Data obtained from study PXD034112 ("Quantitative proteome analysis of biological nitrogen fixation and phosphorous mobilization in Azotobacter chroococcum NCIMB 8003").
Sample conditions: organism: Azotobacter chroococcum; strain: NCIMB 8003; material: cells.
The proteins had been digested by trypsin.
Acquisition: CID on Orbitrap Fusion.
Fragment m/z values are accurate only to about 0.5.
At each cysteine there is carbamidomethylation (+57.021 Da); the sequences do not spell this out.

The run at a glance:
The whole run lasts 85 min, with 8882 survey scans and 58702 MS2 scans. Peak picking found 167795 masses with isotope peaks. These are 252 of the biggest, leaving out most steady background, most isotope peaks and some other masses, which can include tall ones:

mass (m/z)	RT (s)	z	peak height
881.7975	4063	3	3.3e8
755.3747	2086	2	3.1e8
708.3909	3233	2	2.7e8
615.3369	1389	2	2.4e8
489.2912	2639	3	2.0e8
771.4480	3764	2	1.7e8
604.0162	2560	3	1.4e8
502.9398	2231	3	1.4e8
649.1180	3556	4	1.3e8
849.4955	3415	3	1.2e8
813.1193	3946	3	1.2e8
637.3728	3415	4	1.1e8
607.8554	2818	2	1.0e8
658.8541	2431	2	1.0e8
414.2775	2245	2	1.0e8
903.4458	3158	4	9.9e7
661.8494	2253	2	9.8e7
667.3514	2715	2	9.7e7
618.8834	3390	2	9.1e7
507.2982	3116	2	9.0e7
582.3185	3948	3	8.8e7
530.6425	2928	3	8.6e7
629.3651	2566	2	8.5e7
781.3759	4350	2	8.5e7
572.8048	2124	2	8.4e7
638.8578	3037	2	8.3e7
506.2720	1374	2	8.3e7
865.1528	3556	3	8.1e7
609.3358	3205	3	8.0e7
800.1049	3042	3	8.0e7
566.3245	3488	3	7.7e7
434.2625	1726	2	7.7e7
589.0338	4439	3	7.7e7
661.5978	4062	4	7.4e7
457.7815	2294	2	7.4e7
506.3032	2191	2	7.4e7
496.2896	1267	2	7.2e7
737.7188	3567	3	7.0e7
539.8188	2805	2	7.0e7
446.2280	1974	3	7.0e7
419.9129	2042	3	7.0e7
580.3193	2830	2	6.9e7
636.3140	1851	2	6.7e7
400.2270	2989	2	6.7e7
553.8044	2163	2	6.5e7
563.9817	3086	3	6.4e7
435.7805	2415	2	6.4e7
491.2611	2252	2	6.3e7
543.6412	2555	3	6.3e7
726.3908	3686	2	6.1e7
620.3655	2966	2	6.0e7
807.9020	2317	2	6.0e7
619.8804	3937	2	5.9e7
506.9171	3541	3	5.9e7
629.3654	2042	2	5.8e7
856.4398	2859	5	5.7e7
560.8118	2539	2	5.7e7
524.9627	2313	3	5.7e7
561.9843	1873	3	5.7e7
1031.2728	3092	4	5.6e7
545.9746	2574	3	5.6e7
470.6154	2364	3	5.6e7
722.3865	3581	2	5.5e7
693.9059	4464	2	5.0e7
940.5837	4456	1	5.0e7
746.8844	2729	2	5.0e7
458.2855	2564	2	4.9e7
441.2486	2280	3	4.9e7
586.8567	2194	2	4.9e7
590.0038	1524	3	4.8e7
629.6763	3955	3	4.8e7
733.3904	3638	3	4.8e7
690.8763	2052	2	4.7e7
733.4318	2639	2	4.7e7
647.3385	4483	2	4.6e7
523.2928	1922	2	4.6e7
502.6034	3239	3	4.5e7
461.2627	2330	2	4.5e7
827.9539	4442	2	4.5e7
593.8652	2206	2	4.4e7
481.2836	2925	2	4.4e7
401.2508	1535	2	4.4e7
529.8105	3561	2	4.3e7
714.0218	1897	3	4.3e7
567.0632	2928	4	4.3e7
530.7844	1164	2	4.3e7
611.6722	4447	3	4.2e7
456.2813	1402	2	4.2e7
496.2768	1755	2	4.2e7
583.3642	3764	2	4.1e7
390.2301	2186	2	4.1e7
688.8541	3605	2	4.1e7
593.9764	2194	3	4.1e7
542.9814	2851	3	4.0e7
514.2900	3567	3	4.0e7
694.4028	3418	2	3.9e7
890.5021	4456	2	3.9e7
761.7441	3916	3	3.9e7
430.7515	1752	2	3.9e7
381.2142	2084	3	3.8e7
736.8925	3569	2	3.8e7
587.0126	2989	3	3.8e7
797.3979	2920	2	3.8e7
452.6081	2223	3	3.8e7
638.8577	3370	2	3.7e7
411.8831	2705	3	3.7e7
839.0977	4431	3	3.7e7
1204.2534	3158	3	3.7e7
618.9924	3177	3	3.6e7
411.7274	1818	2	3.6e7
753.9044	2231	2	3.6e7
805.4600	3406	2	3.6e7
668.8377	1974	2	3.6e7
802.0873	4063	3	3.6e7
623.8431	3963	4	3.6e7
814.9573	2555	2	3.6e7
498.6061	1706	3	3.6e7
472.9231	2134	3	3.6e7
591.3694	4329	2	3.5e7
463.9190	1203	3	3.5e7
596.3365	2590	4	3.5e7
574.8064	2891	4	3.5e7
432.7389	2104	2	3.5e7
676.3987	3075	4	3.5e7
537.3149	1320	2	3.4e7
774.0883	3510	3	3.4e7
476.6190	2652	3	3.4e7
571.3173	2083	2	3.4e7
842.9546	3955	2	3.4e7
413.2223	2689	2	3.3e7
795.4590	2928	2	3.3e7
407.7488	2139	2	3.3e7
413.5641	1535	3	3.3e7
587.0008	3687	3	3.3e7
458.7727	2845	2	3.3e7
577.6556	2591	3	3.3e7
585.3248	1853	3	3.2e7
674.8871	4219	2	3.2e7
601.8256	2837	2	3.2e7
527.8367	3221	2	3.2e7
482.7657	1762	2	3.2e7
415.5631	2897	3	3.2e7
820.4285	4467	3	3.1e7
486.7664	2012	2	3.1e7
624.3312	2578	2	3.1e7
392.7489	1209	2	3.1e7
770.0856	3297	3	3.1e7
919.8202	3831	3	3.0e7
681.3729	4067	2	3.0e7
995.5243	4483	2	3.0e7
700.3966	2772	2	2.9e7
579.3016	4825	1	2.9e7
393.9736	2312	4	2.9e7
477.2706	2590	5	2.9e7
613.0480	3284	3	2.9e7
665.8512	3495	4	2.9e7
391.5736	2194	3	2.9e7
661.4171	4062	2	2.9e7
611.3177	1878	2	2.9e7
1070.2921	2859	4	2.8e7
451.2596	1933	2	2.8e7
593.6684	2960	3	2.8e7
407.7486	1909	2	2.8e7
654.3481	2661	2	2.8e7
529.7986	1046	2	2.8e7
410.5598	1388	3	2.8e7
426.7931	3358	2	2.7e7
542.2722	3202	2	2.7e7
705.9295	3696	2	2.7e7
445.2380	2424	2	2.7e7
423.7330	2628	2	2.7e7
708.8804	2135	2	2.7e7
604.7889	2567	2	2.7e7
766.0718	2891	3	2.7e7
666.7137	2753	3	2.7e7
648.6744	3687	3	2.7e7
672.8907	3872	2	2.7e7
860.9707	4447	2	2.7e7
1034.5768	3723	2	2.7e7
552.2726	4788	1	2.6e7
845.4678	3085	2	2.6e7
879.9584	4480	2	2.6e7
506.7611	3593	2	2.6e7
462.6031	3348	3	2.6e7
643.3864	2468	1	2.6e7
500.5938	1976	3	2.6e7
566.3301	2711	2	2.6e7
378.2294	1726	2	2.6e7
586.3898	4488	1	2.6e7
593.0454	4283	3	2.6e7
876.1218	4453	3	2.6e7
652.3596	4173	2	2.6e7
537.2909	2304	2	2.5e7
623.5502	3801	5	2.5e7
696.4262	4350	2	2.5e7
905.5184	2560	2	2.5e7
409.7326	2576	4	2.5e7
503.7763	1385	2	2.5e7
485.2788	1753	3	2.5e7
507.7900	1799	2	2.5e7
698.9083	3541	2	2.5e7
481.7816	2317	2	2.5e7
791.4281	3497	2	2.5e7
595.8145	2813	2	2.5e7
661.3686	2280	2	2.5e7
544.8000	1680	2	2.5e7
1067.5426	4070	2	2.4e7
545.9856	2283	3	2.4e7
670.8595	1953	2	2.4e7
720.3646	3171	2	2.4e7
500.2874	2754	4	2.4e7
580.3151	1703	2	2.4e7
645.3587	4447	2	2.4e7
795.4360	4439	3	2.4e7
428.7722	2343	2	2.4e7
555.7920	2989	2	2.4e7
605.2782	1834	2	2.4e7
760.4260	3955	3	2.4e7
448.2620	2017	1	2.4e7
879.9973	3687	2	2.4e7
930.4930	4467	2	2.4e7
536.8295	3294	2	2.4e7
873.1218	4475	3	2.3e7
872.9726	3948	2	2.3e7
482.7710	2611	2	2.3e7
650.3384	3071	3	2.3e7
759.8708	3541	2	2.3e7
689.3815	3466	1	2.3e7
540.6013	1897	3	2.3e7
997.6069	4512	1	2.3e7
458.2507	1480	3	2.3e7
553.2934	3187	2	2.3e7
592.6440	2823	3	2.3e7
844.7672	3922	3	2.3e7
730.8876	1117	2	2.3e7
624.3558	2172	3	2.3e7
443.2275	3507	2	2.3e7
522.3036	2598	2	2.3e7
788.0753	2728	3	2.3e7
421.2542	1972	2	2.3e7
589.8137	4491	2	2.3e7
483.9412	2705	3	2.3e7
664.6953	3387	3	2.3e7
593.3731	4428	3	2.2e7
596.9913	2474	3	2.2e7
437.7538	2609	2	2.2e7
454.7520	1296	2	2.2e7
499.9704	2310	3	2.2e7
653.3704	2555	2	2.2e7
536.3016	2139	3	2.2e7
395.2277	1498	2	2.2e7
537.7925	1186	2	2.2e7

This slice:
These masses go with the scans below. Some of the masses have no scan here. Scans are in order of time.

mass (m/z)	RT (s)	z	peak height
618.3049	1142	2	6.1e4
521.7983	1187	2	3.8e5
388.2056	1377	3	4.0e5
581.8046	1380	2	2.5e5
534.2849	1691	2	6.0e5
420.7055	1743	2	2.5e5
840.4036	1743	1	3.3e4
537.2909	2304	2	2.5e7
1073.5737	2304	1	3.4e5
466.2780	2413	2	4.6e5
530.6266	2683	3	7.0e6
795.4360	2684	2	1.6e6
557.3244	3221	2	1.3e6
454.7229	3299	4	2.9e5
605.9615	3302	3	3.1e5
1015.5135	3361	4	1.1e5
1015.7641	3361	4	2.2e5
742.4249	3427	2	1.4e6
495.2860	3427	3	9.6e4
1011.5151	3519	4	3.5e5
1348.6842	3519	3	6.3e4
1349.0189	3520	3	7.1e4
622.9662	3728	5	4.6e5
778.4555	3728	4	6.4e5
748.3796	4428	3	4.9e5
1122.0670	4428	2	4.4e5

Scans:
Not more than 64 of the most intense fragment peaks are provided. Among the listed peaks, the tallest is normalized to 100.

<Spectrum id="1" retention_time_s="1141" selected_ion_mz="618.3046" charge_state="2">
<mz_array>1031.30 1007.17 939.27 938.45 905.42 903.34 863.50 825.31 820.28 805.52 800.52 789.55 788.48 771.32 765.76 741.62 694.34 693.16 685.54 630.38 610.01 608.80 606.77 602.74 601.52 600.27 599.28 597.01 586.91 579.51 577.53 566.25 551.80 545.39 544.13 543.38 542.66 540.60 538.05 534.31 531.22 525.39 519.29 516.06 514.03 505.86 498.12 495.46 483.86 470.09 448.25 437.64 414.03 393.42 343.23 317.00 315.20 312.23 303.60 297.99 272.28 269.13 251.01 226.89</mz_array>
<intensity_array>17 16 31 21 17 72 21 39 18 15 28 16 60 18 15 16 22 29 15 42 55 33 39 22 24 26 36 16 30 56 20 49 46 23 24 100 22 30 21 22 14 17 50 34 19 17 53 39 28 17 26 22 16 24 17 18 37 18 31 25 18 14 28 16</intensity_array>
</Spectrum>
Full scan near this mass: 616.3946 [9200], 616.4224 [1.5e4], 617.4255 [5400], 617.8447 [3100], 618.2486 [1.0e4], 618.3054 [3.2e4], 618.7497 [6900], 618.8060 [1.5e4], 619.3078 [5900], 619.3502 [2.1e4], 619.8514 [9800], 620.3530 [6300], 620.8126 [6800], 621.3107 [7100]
Assignments: y6^2 = 303.60; b3 = 315.20; y4 = 448.25; y5 = 519.29; b5-H2O = 525.39; b5 = 543.38; b11^2 = 551.80; parent-H2O^2 = 608.80; b6 = 630.38; b8-NH3 = 771.32; b8 = 788.48; b8+i = 789.55; b9 = 903.34
Peptide candidates: {"RGTLDSSADKAD": "99%"}

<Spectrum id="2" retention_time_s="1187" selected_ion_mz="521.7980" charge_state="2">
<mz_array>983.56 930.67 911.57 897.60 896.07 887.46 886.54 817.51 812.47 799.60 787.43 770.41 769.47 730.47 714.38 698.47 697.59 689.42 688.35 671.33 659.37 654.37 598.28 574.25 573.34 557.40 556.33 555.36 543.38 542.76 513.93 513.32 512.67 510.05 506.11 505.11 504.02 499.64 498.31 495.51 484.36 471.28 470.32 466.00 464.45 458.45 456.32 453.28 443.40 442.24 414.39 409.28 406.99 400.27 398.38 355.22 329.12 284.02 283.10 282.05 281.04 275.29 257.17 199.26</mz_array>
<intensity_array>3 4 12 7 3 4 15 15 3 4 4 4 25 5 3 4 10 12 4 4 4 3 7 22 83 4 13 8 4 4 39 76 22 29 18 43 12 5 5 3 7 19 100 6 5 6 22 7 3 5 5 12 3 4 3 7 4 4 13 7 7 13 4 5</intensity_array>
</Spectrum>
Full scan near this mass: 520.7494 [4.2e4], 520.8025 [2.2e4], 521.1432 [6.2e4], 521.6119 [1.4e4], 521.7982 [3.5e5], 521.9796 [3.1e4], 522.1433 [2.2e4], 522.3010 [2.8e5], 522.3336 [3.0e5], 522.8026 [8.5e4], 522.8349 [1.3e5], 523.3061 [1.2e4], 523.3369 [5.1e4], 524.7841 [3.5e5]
Assignments: y3-NH3 = 329.12; b3 = 355.22; b4-NH3 = 453.28; b4 = 470.32; b4+i = 471.28; parent-H2O^2 = 512.67; y5-NH3 = 556.33; y5-NH3+i = 557.40; y5 = 573.34; y5+i = 574.25; b5 = 598.28; y6-NH3 = 671.33; y6 = 688.35; b6 = 697.59; b6+i = 698.47; y7-H2O = 769.47; y7 = 787.43; y8 = 886.54; y8+i = 887.46
Peptide candidates: {"RVVDQVNGR": "99%"}

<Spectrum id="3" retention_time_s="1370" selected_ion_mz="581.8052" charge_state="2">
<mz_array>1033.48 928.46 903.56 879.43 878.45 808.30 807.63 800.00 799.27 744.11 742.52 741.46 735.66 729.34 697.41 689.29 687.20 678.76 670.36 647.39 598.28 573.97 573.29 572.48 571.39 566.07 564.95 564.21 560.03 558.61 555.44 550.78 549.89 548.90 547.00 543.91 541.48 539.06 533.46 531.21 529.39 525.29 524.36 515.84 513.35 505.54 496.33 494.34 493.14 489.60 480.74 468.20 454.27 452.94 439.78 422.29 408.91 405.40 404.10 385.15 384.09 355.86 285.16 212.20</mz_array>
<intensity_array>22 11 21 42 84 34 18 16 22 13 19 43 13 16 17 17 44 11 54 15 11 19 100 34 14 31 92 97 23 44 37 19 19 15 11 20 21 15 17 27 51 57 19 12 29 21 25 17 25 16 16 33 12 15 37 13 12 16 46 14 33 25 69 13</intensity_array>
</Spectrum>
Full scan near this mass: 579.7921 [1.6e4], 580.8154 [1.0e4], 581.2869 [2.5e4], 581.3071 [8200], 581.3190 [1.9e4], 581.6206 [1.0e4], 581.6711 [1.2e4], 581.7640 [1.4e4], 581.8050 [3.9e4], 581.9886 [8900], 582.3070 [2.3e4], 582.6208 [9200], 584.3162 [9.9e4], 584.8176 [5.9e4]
Assignments: b2 = 285.16; b3-H2O = 404.10; b3 = 422.29; y9^2 = 439.78; b4 = 493.14; y10^2 = 513.35; parent-H2O^2 = 572.48; y6 = 573.29; b6 = 647.39; y7 = 670.36; y8 = 741.46; y8+i = 742.52; y9 = 878.45; y9+i = 879.43
Peptide candidates: {"HFHAPGGNGIR": "99%"}

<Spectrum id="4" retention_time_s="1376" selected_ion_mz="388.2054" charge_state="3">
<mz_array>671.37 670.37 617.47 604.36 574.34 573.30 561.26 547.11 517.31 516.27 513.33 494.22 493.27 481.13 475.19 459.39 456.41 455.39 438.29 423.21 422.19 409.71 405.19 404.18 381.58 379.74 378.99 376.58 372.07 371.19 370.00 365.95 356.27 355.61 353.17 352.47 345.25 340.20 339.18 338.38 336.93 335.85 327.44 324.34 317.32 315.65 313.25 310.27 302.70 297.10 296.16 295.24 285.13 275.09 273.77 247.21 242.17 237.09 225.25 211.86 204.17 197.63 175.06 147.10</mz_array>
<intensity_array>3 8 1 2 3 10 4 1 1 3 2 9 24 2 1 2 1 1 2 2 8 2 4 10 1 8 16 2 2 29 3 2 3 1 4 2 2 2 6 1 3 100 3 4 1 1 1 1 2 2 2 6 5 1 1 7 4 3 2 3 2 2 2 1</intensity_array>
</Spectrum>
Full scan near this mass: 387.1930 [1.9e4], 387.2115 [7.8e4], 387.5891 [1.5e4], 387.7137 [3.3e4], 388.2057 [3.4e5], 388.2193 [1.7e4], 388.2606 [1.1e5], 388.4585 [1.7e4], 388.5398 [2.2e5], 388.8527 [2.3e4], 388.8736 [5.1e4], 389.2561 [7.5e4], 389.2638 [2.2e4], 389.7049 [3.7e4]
Same neutral mass as scan 3, at another charge and at about the same time. Shared peaks include scan 3's b2, b3, b4, y6, y7 and y10^2.
Assignments: b2 = 285.13; y7^2 = 335.85; y3 = 345.25; y8^2 = 371.19; b3-H2O = 404.18; b3-H2O+i = 405.19; b3 = 422.19; b3+i = 423.21; b9^2 = 438.29; y4 = 459.39; b4 = 493.27; b4+i = 494.22; y10^2 = 513.33; y5 = 516.27; y5+i = 517.31; y6 = 573.30; y6+i = 574.34; y7 = 670.37; y7+i = 671.37
Peptide candidates: {"HFHAPGGNGIR": "99%"}

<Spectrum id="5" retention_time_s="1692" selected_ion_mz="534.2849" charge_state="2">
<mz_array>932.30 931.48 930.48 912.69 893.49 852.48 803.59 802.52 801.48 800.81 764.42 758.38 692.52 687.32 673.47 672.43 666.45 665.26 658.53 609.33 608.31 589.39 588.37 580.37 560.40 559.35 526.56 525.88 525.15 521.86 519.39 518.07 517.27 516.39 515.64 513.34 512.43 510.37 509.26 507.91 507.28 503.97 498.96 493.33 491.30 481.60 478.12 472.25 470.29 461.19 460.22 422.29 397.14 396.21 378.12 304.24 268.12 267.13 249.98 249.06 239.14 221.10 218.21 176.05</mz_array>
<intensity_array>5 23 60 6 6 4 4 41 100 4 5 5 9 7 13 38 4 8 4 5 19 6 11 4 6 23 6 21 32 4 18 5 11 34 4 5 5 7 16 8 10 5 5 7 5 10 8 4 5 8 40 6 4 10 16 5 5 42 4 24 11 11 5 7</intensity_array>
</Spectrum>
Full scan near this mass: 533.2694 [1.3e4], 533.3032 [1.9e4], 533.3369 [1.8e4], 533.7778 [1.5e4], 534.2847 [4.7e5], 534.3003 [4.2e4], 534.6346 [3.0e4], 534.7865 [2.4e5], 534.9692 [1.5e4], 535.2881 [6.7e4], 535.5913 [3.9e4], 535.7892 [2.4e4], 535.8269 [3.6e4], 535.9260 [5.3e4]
Assignments: a2 = 239.14; b2-H2O = 249.06; b2 = 267.13; y2 = 304.24; b3-H2O = 378.12; b3 = 396.21; y4 = 460.22; y4+i = 461.19; b4-H2O = 491.30; b4 = 509.26; b4+i = 510.37; parent-H2O^2 = 525.15; y5 = 559.35; y5+i = 560.40; a5 = 580.37; b5 = 608.31; b5+i = 609.33; b6 = 665.26; b6+i = 666.45; y6 = 672.43; y6+i = 673.47; b7 = 764.42; y7 = 801.48; y7+i = 802.52; b8 = 893.49; y8 = 930.48; y8+i = 931.48
Peptide candidates: {"HEELVGVER": "99%"}

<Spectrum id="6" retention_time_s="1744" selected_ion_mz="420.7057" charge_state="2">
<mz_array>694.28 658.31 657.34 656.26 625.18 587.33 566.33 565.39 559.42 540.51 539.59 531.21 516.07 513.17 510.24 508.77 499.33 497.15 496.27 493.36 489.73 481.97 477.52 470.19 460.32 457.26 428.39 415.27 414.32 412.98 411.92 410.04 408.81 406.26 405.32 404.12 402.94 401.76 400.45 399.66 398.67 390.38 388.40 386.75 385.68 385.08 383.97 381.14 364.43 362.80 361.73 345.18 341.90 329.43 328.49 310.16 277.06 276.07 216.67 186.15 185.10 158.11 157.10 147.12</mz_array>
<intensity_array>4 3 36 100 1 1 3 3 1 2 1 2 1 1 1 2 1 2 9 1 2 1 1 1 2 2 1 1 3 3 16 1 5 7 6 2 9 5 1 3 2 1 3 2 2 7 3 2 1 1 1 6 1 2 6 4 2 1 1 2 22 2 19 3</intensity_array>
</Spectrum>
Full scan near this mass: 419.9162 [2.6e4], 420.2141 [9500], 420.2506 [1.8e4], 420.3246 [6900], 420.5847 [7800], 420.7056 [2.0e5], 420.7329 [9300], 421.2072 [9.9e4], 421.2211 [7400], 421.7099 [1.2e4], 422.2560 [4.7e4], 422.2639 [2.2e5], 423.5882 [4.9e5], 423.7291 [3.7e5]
Assignments: y1 = 147.12; a2 = 157.10; b2 = 185.10; y2 = 310.16; b3 = 345.18; parent-H2O^2 = 411.92; b4 = 460.32; y4 = 496.27; y4+i = 497.15; b5 = 531.21; y5 = 656.26; y5+i = 657.34; b6 = 694.28
Peptide candidates: {"ALCDAYK": "99%"}

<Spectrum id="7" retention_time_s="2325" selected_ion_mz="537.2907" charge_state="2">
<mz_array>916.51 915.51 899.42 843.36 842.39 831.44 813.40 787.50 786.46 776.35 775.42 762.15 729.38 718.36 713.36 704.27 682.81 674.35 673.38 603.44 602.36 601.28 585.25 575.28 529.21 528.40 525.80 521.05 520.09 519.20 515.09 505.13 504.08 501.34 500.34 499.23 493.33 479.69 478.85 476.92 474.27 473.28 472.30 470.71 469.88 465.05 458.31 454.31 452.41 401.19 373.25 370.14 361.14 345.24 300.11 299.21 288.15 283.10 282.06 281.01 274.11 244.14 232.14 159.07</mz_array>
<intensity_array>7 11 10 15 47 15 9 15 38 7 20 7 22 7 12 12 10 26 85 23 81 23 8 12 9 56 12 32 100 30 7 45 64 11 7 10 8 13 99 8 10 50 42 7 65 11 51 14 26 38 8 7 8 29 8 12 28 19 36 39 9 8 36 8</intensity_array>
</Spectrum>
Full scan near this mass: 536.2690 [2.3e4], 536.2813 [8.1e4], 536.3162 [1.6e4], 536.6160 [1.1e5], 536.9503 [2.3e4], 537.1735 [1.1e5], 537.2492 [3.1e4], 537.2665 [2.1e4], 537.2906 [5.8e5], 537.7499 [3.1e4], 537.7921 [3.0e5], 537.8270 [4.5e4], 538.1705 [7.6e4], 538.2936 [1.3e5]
Assignments: b2 = 159.07; y2 = 232.14; b3 = 288.15; y3 = 345.24; a4 = 373.25; b4 = 401.19; b5-H2O = 454.31; y8^2 = 458.31; b5 = 472.30; y4 = 473.28; y4+i = 474.27; parent-H2O^2 = 528.40; y5-NH3 = 585.25; b6 = 601.28; y5 = 602.36; y5+i = 603.44; y6 = 673.38; y6+i = 674.35; b7 = 729.38; y7 = 786.46; y7+i = 787.50; b8 = 842.39; b8+i = 843.36; b9 = 899.42; y8 = 915.51; y8+i = 916.51
Peptide candidates: {"SAELAEQLGR": "99%"}

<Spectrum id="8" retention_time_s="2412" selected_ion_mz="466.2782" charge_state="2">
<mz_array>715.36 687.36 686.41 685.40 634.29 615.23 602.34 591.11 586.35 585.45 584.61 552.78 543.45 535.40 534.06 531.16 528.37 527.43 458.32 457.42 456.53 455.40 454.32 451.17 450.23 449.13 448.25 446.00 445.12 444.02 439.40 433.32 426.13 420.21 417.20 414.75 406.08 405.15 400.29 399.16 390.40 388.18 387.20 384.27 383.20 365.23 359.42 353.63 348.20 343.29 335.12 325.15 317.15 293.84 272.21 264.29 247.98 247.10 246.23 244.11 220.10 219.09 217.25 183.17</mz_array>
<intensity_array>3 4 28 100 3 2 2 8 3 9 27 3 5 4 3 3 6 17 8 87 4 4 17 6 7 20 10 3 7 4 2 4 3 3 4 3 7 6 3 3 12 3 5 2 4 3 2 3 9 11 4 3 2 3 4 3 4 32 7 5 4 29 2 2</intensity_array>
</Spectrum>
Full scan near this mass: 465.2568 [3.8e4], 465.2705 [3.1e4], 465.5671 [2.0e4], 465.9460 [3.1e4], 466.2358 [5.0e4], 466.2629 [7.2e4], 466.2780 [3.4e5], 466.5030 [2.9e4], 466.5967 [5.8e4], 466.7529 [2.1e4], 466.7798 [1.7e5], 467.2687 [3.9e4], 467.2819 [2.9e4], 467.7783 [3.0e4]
Assignments: a2 = 219.09; y2 = 246.23; b2 = 247.10; y3 = 317.15; y7^2 = 343.29; b3 = 348.20; b4-H2O = 387.20; b4 = 405.15; parent-H2O^2 = 457.42; y5 = 527.43; y5+i = 528.37; y6 = 584.61; y6+i = 585.45; b6 = 615.23; y7 = 685.40
Peptide candidates: {"FVTGPIAAR": "99%"}

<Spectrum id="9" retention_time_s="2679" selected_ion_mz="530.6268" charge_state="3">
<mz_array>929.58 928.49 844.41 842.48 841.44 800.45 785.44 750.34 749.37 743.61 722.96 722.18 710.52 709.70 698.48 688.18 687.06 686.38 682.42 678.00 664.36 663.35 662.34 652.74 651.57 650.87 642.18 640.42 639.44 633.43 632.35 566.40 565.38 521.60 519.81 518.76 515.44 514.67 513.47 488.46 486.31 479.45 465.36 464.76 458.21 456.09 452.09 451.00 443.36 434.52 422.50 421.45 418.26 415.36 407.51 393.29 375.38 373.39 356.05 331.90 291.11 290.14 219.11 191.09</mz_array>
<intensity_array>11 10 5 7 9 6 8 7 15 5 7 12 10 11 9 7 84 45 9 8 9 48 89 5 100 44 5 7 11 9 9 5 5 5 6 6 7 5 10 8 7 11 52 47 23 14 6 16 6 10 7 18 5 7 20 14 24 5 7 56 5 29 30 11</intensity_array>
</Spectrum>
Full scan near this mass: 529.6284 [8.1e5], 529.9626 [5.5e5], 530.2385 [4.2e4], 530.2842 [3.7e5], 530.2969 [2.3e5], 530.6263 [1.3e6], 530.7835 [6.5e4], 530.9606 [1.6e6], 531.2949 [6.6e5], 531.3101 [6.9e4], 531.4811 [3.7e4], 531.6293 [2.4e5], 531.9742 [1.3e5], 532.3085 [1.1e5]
Assignments: a2 = 191.09; b2 = 219.11; b3 = 290.14; y5^2 = 331.90; y6^2 = 375.38; y3 = 418.26; b8^2 = 421.45; y11^3 = 434.52; y12^3 or a5 = 458.21; b9^2 = 464.76; b5 = 486.31; b10^2 = 513.47; y4 = 565.38; y11^2 = 650.87; y5 = 662.34; y5+i = 663.35; y12^2 = 686.38; y13^2 = 722.18; y6 = 749.37; y6+i = 750.34; b8 = 841.44; b9 = 928.49
Peptide candidates: {"FAAPVKQVSPFNER": "99%"}

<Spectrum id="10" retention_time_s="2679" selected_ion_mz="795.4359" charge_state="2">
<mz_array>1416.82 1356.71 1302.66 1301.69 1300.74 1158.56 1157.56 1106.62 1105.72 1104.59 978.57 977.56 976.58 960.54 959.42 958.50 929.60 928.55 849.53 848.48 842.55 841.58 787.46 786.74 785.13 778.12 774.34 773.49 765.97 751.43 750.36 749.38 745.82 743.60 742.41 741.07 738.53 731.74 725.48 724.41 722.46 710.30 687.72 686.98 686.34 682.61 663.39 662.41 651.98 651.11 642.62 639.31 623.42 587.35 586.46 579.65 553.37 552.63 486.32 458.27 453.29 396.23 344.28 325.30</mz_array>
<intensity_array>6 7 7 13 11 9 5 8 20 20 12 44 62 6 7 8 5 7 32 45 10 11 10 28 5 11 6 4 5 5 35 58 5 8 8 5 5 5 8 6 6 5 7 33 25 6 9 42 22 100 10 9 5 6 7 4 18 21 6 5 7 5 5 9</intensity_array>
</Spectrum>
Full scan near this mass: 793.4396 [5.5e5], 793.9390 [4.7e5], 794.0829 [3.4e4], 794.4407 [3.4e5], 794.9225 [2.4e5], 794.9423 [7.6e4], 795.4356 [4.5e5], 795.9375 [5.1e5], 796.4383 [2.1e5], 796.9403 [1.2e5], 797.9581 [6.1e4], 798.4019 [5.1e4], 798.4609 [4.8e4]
The same neutral mass as scan 9, in a different charge state and at about the same time. Recurring here: scan 9's b5, b8, b9, y5, y6, y11^2 and y12^2.
Assignments: a5 = 458.27; b5 = 486.32; a6 = 586.46; y11^2 = 651.11; y5 = 662.41; y5+i = 663.39; y12^2 = 686.34; b7-H2O = 724.41; b7-NH3 = 725.48; b7 = 742.41; y6 = 749.38; y6+i = 750.36; parent-H2O^2 = 786.74; b8 = 841.58; y7 = 848.48; y7+i = 849.53; b9 = 928.55; b9+i = 929.60; y8-H2O = 958.50; y8 = 976.58; y8+i = 977.56; y9 = 1104.59; y11 = 1300.74
Peptide candidates: {"FAAPVKQVSPFNER": "99%"}

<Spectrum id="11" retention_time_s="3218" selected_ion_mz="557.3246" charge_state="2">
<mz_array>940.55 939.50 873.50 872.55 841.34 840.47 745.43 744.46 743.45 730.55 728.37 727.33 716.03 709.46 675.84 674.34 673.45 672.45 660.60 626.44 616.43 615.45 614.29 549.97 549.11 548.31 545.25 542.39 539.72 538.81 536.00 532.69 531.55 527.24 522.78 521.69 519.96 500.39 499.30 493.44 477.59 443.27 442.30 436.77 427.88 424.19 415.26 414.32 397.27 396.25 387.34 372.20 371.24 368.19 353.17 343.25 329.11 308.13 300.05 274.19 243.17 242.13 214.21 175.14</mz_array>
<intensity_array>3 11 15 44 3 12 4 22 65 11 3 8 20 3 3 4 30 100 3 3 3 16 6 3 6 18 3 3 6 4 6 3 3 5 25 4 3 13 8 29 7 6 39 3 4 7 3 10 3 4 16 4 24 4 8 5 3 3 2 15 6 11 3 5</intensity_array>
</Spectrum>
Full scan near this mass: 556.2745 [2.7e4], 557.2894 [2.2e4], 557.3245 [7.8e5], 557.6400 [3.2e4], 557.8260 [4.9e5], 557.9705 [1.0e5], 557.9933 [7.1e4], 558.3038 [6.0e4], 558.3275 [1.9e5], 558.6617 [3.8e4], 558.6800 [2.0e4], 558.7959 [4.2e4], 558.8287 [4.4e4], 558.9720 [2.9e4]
Assignments: y1 = 175.14; a3 = 214.21; b3 = 242.13; y2 = 274.19; a4 = 343.25; b4-H2O = 353.17; b4 = 371.24; b4+i = 372.20; y3 = 387.34; a5 = 414.32; b5-H2O = 424.19; y8^2 = 436.77; b5 = 442.30; b5+i = 443.27; y9^2 = 493.44; b6 = 499.30; y4 = 500.39; parent-H2O^2 = 548.31; b7 = 614.29; y5 = 615.45; y5+i = 616.43; y6 = 672.45; y6+i = 673.45; b8-H2O = 709.46; b8 = 727.33; b8+i = 728.37; y7 = 743.45; y7+i = 744.46; b9 = 840.47; b9+i = 841.34; y8 = 872.55; y8+i = 873.50; b10 = 939.50; b10+i = 940.55
Peptide candidates: {"AGIEAGDLIVR": "99%"}

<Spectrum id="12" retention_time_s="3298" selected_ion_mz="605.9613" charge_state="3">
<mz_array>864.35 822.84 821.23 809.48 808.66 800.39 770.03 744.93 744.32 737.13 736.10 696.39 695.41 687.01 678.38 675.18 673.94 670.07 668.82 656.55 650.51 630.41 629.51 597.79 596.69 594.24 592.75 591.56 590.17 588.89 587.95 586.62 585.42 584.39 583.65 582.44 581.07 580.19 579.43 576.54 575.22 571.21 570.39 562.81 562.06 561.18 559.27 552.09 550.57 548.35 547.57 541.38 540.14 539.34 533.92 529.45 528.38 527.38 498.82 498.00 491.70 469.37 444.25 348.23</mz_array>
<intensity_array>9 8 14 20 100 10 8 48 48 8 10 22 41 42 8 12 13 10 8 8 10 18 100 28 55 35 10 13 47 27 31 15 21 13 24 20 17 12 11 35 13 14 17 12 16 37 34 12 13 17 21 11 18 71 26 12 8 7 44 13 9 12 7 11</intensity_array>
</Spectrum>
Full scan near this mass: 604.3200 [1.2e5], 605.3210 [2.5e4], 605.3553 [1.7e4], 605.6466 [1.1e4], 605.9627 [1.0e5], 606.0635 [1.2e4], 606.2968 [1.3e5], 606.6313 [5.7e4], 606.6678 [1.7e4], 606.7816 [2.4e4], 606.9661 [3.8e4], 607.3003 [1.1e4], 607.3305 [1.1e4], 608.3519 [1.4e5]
Assignments: b4 = 444.25; y3 = 469.37; y12^3 = 539.34; b5 = 559.27; b9^2 = 561.18; y9^2 = 629.51; y10^2 = 687.01; y5 = 695.41; y5+i = 696.39; y11^2 = 744.32; y12^2 = 808.66
Peptide candidates: {"AEKDDGRWYPEFFR": "99%"}

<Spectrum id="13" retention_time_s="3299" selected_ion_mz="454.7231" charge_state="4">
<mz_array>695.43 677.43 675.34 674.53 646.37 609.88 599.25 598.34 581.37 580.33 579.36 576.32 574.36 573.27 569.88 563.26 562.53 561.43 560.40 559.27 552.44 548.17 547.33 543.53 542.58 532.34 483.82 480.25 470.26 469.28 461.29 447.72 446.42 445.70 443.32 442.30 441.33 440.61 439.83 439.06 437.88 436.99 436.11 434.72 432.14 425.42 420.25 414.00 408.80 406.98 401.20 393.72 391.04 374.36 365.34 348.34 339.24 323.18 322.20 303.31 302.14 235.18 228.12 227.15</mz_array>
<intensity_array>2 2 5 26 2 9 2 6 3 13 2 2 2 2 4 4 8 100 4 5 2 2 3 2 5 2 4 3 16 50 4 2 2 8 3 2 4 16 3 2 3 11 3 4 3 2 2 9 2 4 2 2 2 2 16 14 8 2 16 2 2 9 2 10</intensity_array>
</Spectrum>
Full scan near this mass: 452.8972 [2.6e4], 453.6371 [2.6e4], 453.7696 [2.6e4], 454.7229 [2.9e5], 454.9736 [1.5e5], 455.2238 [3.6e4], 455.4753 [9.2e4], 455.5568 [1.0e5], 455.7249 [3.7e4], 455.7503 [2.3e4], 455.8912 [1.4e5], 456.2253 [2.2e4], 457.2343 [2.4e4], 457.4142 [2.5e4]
Same neutral mass as scan 12, in a different charge state and at about the same time. Shared peaks include scan 12's b5, b9^2 and y3.
Assignments: y3^2 = 235.18; y2 = 322.20; y5^2 = 348.34; y3 = 469.28; y3+i = 470.26; b5 = 559.27; b9^2 = 561.43; y4-H2O = 580.33; b10^2 = 609.88; b11^2 = 674.53
Peptide candidates: {"AEKDDGRWYPEFFR": "99%"}

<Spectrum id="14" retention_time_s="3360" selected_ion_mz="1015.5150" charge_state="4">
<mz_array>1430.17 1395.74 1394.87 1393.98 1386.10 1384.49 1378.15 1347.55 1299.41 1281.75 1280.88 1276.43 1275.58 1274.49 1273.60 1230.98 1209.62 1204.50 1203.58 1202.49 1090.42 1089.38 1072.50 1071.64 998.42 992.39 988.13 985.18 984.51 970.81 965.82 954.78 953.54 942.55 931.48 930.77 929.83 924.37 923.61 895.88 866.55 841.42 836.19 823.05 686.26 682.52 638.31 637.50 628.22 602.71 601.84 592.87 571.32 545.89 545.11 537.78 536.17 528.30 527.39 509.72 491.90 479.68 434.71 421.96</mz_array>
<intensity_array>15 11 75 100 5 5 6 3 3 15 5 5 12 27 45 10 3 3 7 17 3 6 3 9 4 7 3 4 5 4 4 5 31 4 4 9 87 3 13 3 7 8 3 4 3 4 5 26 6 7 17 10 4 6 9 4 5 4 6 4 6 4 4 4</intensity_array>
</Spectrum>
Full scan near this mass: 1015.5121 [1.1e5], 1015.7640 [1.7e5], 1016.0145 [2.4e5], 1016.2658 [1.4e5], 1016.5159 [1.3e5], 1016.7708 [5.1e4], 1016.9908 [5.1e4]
Assignments: b9^2 = 509.72; b10^2 = 545.11; b11-H2O^2 = 592.87; b11^2 = 601.84; b12^2 = 637.50; y26-H2O^3 = 923.61; y26^3 = 929.83; b8 = 931.48; y27^3 = 953.54; y9 = 992.39; b10 = 1089.38; b10+i = 1090.42; b11 = 1202.49; b11+i = 1203.58; y23^2 = 1230.98; b12 = 1273.60; b12+i = 1274.49; y26^2 = 1393.98
Peptide candidates: {"M[+15.9949]QFQHATASALAPQTEDGDLEVVEEPQAGAVPVRPEPK": "90%"}

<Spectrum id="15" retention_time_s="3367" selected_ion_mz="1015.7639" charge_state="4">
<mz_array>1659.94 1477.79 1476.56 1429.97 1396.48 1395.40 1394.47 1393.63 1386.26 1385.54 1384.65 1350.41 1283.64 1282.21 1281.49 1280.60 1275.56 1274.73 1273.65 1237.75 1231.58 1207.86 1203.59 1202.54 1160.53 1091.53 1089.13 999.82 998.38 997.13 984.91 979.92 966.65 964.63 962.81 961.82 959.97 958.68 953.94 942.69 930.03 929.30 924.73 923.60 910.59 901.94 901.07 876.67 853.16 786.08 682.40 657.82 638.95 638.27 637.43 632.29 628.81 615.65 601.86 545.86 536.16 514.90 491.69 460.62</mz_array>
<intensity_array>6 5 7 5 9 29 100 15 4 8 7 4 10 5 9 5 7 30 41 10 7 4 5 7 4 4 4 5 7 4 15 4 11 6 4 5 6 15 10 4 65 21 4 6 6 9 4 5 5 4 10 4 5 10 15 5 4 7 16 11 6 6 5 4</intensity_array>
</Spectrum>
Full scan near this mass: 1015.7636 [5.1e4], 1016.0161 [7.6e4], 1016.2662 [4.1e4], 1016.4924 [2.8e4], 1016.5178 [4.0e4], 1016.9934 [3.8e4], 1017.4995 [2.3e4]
Assignments: -
Peptide candidates: no peptide assigned

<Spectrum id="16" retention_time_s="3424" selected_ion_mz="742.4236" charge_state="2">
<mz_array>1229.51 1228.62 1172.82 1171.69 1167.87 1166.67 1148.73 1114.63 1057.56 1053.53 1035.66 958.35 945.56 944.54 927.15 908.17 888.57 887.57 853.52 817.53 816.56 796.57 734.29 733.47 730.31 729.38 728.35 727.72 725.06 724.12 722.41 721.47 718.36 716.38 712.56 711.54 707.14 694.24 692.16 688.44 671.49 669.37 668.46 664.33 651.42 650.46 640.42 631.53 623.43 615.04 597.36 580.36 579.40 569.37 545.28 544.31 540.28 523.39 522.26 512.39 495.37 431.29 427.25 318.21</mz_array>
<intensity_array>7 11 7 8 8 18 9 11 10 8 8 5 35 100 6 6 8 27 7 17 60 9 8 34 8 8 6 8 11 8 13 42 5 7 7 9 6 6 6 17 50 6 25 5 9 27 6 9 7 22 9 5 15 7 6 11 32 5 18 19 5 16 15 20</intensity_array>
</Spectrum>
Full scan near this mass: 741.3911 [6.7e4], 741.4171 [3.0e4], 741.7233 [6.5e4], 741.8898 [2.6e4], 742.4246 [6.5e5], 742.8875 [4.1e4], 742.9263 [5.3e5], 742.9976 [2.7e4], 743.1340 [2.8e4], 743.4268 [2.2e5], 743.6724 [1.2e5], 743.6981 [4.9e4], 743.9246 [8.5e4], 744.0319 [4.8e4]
Assignments: y3 = 318.21; b6 = 427.25; y4 = 431.29; a7 = 512.39; b7-H2O = 522.26; b7-H2O+i = 523.39; b7 = 540.28; y5 = 544.31; a8 = 569.37; b8-H2O = 579.40; b8 = 597.36; y15^2 = 615.04; y6 = 631.53; a9 = 640.42; b9-H2O = 650.46; b9-H2O+i = 651.42; b9 = 668.46; b9+i = 669.37; y16^2 = 671.49; y7 = 688.44; y17^2 = 707.14; b10-H2O = 721.47; b10-H2O+i = 722.41; y8-NH3 = 728.35; parent-H2O^2 = 733.47; b11 = 796.57; y9 = 816.56; y9+i = 817.53; b12 = 853.52; y10 = 887.57; y10+i = 888.57; y11 = 944.54; y11+i = 945.56; b14-H2O = 1035.66; b14 = 1053.53; y12 = 1057.56; y13 = 1114.63; b15-H2O = 1148.73; b15 = 1166.67; b15+i = 1167.87; y14 = 1171.69; y14+i = 1172.82; y15 = 1228.62; y15+i = 1229.51
Peptide candidates: {"AALGGGLGAAGGSLLGNK": "95%", "AAIGGGLGAAGGSLLGNK": "5%"}
I/L variants: identical fragment masses.

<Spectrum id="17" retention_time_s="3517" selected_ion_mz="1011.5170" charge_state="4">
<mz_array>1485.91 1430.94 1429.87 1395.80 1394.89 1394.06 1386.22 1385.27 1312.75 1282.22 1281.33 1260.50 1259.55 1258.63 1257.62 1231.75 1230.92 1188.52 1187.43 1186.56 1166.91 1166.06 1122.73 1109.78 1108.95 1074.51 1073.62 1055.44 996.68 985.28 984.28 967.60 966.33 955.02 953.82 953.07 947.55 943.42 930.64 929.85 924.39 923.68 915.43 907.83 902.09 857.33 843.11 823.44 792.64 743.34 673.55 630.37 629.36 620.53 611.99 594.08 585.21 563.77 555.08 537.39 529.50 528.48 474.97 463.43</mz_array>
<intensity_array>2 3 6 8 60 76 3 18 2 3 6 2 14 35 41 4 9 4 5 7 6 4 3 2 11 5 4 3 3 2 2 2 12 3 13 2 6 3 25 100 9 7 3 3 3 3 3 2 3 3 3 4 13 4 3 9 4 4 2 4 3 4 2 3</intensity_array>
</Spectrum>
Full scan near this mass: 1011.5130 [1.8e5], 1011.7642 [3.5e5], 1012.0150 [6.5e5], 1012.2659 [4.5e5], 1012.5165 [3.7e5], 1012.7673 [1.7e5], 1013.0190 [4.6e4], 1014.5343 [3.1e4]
Against scan 14, this peptide measures about 15.99 Da lighter. Shared peaks include that scan's y23^2, y26^2 and y26^3. Shifted by that mass, divided by the ion's charge: scan 14's b8 to 915.43, b10 to 1073.62, b11 to 1186.56, b11^2 to 594.08, b12 to 1257.62.
Assignments: b11^2 = 594.08; b12^2 = 629.36; b6 = 743.34; b8 = 915.43; y26^3 = 929.85; y18^2 = 966.33; b10-H2O = 1055.44; b10 = 1073.62; y21^2 = 1108.95; y22^2 = 1166.06; b11 = 1186.56; b11+i = 1187.43; y23^2 = 1230.92; b12 = 1257.62; b12+i = 1258.63; y24^2 = 1281.33; y26^2 = 1394.06
Peptide candidates: {"MQFQHATASALAPQTEDGDLEVVEEPQAGAVPVRPEPK": "90%"}

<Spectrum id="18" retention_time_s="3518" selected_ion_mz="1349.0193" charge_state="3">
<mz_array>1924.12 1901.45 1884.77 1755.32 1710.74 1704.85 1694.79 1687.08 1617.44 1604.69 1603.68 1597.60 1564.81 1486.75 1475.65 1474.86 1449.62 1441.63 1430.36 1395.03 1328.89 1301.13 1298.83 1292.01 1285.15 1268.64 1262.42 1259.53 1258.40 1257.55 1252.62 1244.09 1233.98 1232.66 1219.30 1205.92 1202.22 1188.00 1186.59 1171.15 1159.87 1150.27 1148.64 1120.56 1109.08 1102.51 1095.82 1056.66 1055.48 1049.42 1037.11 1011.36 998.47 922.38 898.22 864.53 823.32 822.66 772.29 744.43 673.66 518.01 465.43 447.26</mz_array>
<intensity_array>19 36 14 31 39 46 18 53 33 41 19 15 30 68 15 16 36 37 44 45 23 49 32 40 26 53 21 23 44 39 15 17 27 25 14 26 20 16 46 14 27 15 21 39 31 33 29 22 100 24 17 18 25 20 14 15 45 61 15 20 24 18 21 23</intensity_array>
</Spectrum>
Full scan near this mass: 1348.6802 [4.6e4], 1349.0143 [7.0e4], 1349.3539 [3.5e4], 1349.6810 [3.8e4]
Assignments: y13^2 = 673.66; y7 = 822.66; y10 = 1049.42; b10-H2O = 1055.48; b10-H2O+i = 1056.66; y11 = 1120.56; b22^2 = 1171.15; b11 = 1186.59; b12 = 1257.55; b24^2 = 1285.15; y14 = 1474.86; y30^2 = 1564.81; y15 = 1603.68; b16-H2O = 1694.79; y34^2 = 1755.32; b18 = 1884.77
Peptide candidates: {"MQFQHATASALAPQTEDGDLEVVEEPQAGAVPVRPEPK via the M+2 peak": "75%", "MQFQHATASALAPQTEDGDLEVVEEPQ[+0.9840]AGAVPVRPEPK via the M+1 peak": "15%"}
The 1 Da shift has two readings: isotope or deamidation.

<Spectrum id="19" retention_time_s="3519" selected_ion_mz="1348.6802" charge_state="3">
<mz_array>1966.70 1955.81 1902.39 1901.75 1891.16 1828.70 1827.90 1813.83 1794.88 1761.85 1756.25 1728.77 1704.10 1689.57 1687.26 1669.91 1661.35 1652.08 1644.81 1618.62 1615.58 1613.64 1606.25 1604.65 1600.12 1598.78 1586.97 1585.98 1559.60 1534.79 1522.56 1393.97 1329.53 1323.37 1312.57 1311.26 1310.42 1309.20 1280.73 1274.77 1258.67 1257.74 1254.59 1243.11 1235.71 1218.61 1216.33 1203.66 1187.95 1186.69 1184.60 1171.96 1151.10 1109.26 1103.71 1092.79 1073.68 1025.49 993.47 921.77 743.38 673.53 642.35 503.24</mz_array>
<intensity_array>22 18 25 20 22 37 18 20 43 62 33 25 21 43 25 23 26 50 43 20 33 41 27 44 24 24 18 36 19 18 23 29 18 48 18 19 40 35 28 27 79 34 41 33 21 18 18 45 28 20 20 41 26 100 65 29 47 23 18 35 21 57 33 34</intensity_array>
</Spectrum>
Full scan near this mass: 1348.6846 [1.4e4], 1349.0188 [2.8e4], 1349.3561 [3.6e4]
Assignments: -
Peptide candidates: not identified

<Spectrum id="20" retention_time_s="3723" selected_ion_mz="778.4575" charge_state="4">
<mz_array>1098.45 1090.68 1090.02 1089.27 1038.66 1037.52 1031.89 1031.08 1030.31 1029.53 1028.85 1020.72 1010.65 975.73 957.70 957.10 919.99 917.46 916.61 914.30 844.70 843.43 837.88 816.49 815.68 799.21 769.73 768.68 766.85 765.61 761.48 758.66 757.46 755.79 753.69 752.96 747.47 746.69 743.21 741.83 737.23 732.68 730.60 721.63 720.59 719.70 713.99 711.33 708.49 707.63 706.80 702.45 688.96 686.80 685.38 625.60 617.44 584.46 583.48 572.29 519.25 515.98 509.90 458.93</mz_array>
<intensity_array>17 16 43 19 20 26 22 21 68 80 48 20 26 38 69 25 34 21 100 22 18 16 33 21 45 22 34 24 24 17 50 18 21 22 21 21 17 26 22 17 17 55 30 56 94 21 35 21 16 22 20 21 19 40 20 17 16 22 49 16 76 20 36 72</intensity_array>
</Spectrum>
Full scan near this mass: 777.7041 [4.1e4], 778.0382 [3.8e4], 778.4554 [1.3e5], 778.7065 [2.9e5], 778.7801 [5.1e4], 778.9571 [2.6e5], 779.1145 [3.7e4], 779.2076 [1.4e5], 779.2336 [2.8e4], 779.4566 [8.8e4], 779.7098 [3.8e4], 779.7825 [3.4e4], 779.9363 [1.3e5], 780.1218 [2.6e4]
Assignments: y8^2 = 458.93; y9^2 = 515.98; y5 = 583.48; y5+i = 584.46; y18^3 = 686.80; y6 = 720.59; y6+i = 721.63; b20^3 or b14-H2O^2 = 732.68; y14^2 = 815.68; y8 = 916.61; y8+i = 917.46; b17^2 = 919.99; y18^2 = 1029.53; b20^2 = 1098.45
Peptide candidates: {"QILEASGQKVPDSKPIFEINPVHPLILK": "90%"}

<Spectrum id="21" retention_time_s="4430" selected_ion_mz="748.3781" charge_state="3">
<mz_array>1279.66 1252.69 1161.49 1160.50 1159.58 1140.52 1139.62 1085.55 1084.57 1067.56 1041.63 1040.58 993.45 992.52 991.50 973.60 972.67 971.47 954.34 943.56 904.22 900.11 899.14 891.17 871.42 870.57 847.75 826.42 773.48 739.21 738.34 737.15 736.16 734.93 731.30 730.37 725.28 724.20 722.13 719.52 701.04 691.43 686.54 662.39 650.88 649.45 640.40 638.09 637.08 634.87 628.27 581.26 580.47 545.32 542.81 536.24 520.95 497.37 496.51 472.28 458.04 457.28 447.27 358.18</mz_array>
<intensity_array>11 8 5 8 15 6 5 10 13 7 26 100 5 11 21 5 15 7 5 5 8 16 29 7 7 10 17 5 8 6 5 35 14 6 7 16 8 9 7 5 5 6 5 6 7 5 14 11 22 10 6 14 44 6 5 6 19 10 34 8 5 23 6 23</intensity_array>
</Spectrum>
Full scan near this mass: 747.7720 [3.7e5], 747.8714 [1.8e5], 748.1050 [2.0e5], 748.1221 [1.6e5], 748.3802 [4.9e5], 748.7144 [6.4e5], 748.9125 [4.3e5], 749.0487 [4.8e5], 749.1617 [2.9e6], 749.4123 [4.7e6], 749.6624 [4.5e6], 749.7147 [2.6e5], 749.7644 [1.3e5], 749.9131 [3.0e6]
Assignments: b4 = 447.27; y8^2 = 496.51; y4 = 536.24; b11^2 = 542.81; y10^2 = 580.47; y11^2 = 637.08; b7-H2O = 640.40; y5 = 649.45; y12^2 = 701.04; b9-NH3 = 826.42; y16^2 = 870.57; y17^2 = 899.14; b10 = 971.47; y18^2 = 972.67; y8 = 991.50; y8+i = 992.52; b11-NH3 = 1067.56; b11 = 1084.57; b11+i = 1085.55; y10 = 1159.58; y10+i = 1160.50; b13 = 1252.69
Peptide candidates: {"GELFGPGNAQLPAPNMLM[+15.9949]VDR": "95%"}

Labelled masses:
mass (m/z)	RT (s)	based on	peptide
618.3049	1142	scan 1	RGTLDSSADKAD
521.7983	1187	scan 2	RVVDQVNGR
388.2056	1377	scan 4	HFHAPGGNGIR
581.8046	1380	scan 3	HFHAPGGNGIR
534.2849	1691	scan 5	HEELVGVER
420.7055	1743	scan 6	ALCDAYK
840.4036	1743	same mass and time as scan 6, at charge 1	ALCDAYK
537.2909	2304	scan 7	SAELAEQLGR
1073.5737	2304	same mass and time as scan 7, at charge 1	SAELAEQLGR
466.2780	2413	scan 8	FVTGPIAAR
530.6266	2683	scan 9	FAAPVKQVSPFNER
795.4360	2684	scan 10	FAAPVKQVSPFNER
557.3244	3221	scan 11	AGIEAGDLIVR
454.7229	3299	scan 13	AEKDDGRWYPEFFR
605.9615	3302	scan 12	AEKDDGRWYPEFFR
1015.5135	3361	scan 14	M[+15.9949]QFQHATASALAPQTEDGDLEVVEEPQAGAVPVRPEPK
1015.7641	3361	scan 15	no label
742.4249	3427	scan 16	AALGGGLGAAGGSLLGNK
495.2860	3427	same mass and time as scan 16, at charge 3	AALGGGLGAAGGSLLGNK
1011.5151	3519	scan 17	MQFQHATASALAPQTEDGDLEVVEEPQAGAVPVRPEPK
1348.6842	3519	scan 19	no label
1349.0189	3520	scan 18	MQFQHATASALAPQTEDGDLEVVEEPQAGAVPVRPEPK via the M+2 peak (uncertain)
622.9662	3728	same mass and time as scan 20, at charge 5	QILEASGQKVPDSKPIFEINPVHPLILK
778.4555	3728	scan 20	QILEASGQKVPDSKPIFEINPVHPLILK
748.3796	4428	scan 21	GELFGPGNAQLPAPNMLM[+15.9949]VDR
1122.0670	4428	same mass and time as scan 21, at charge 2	GELFGPGNAQLPAPNMLM[+15.9949]VDR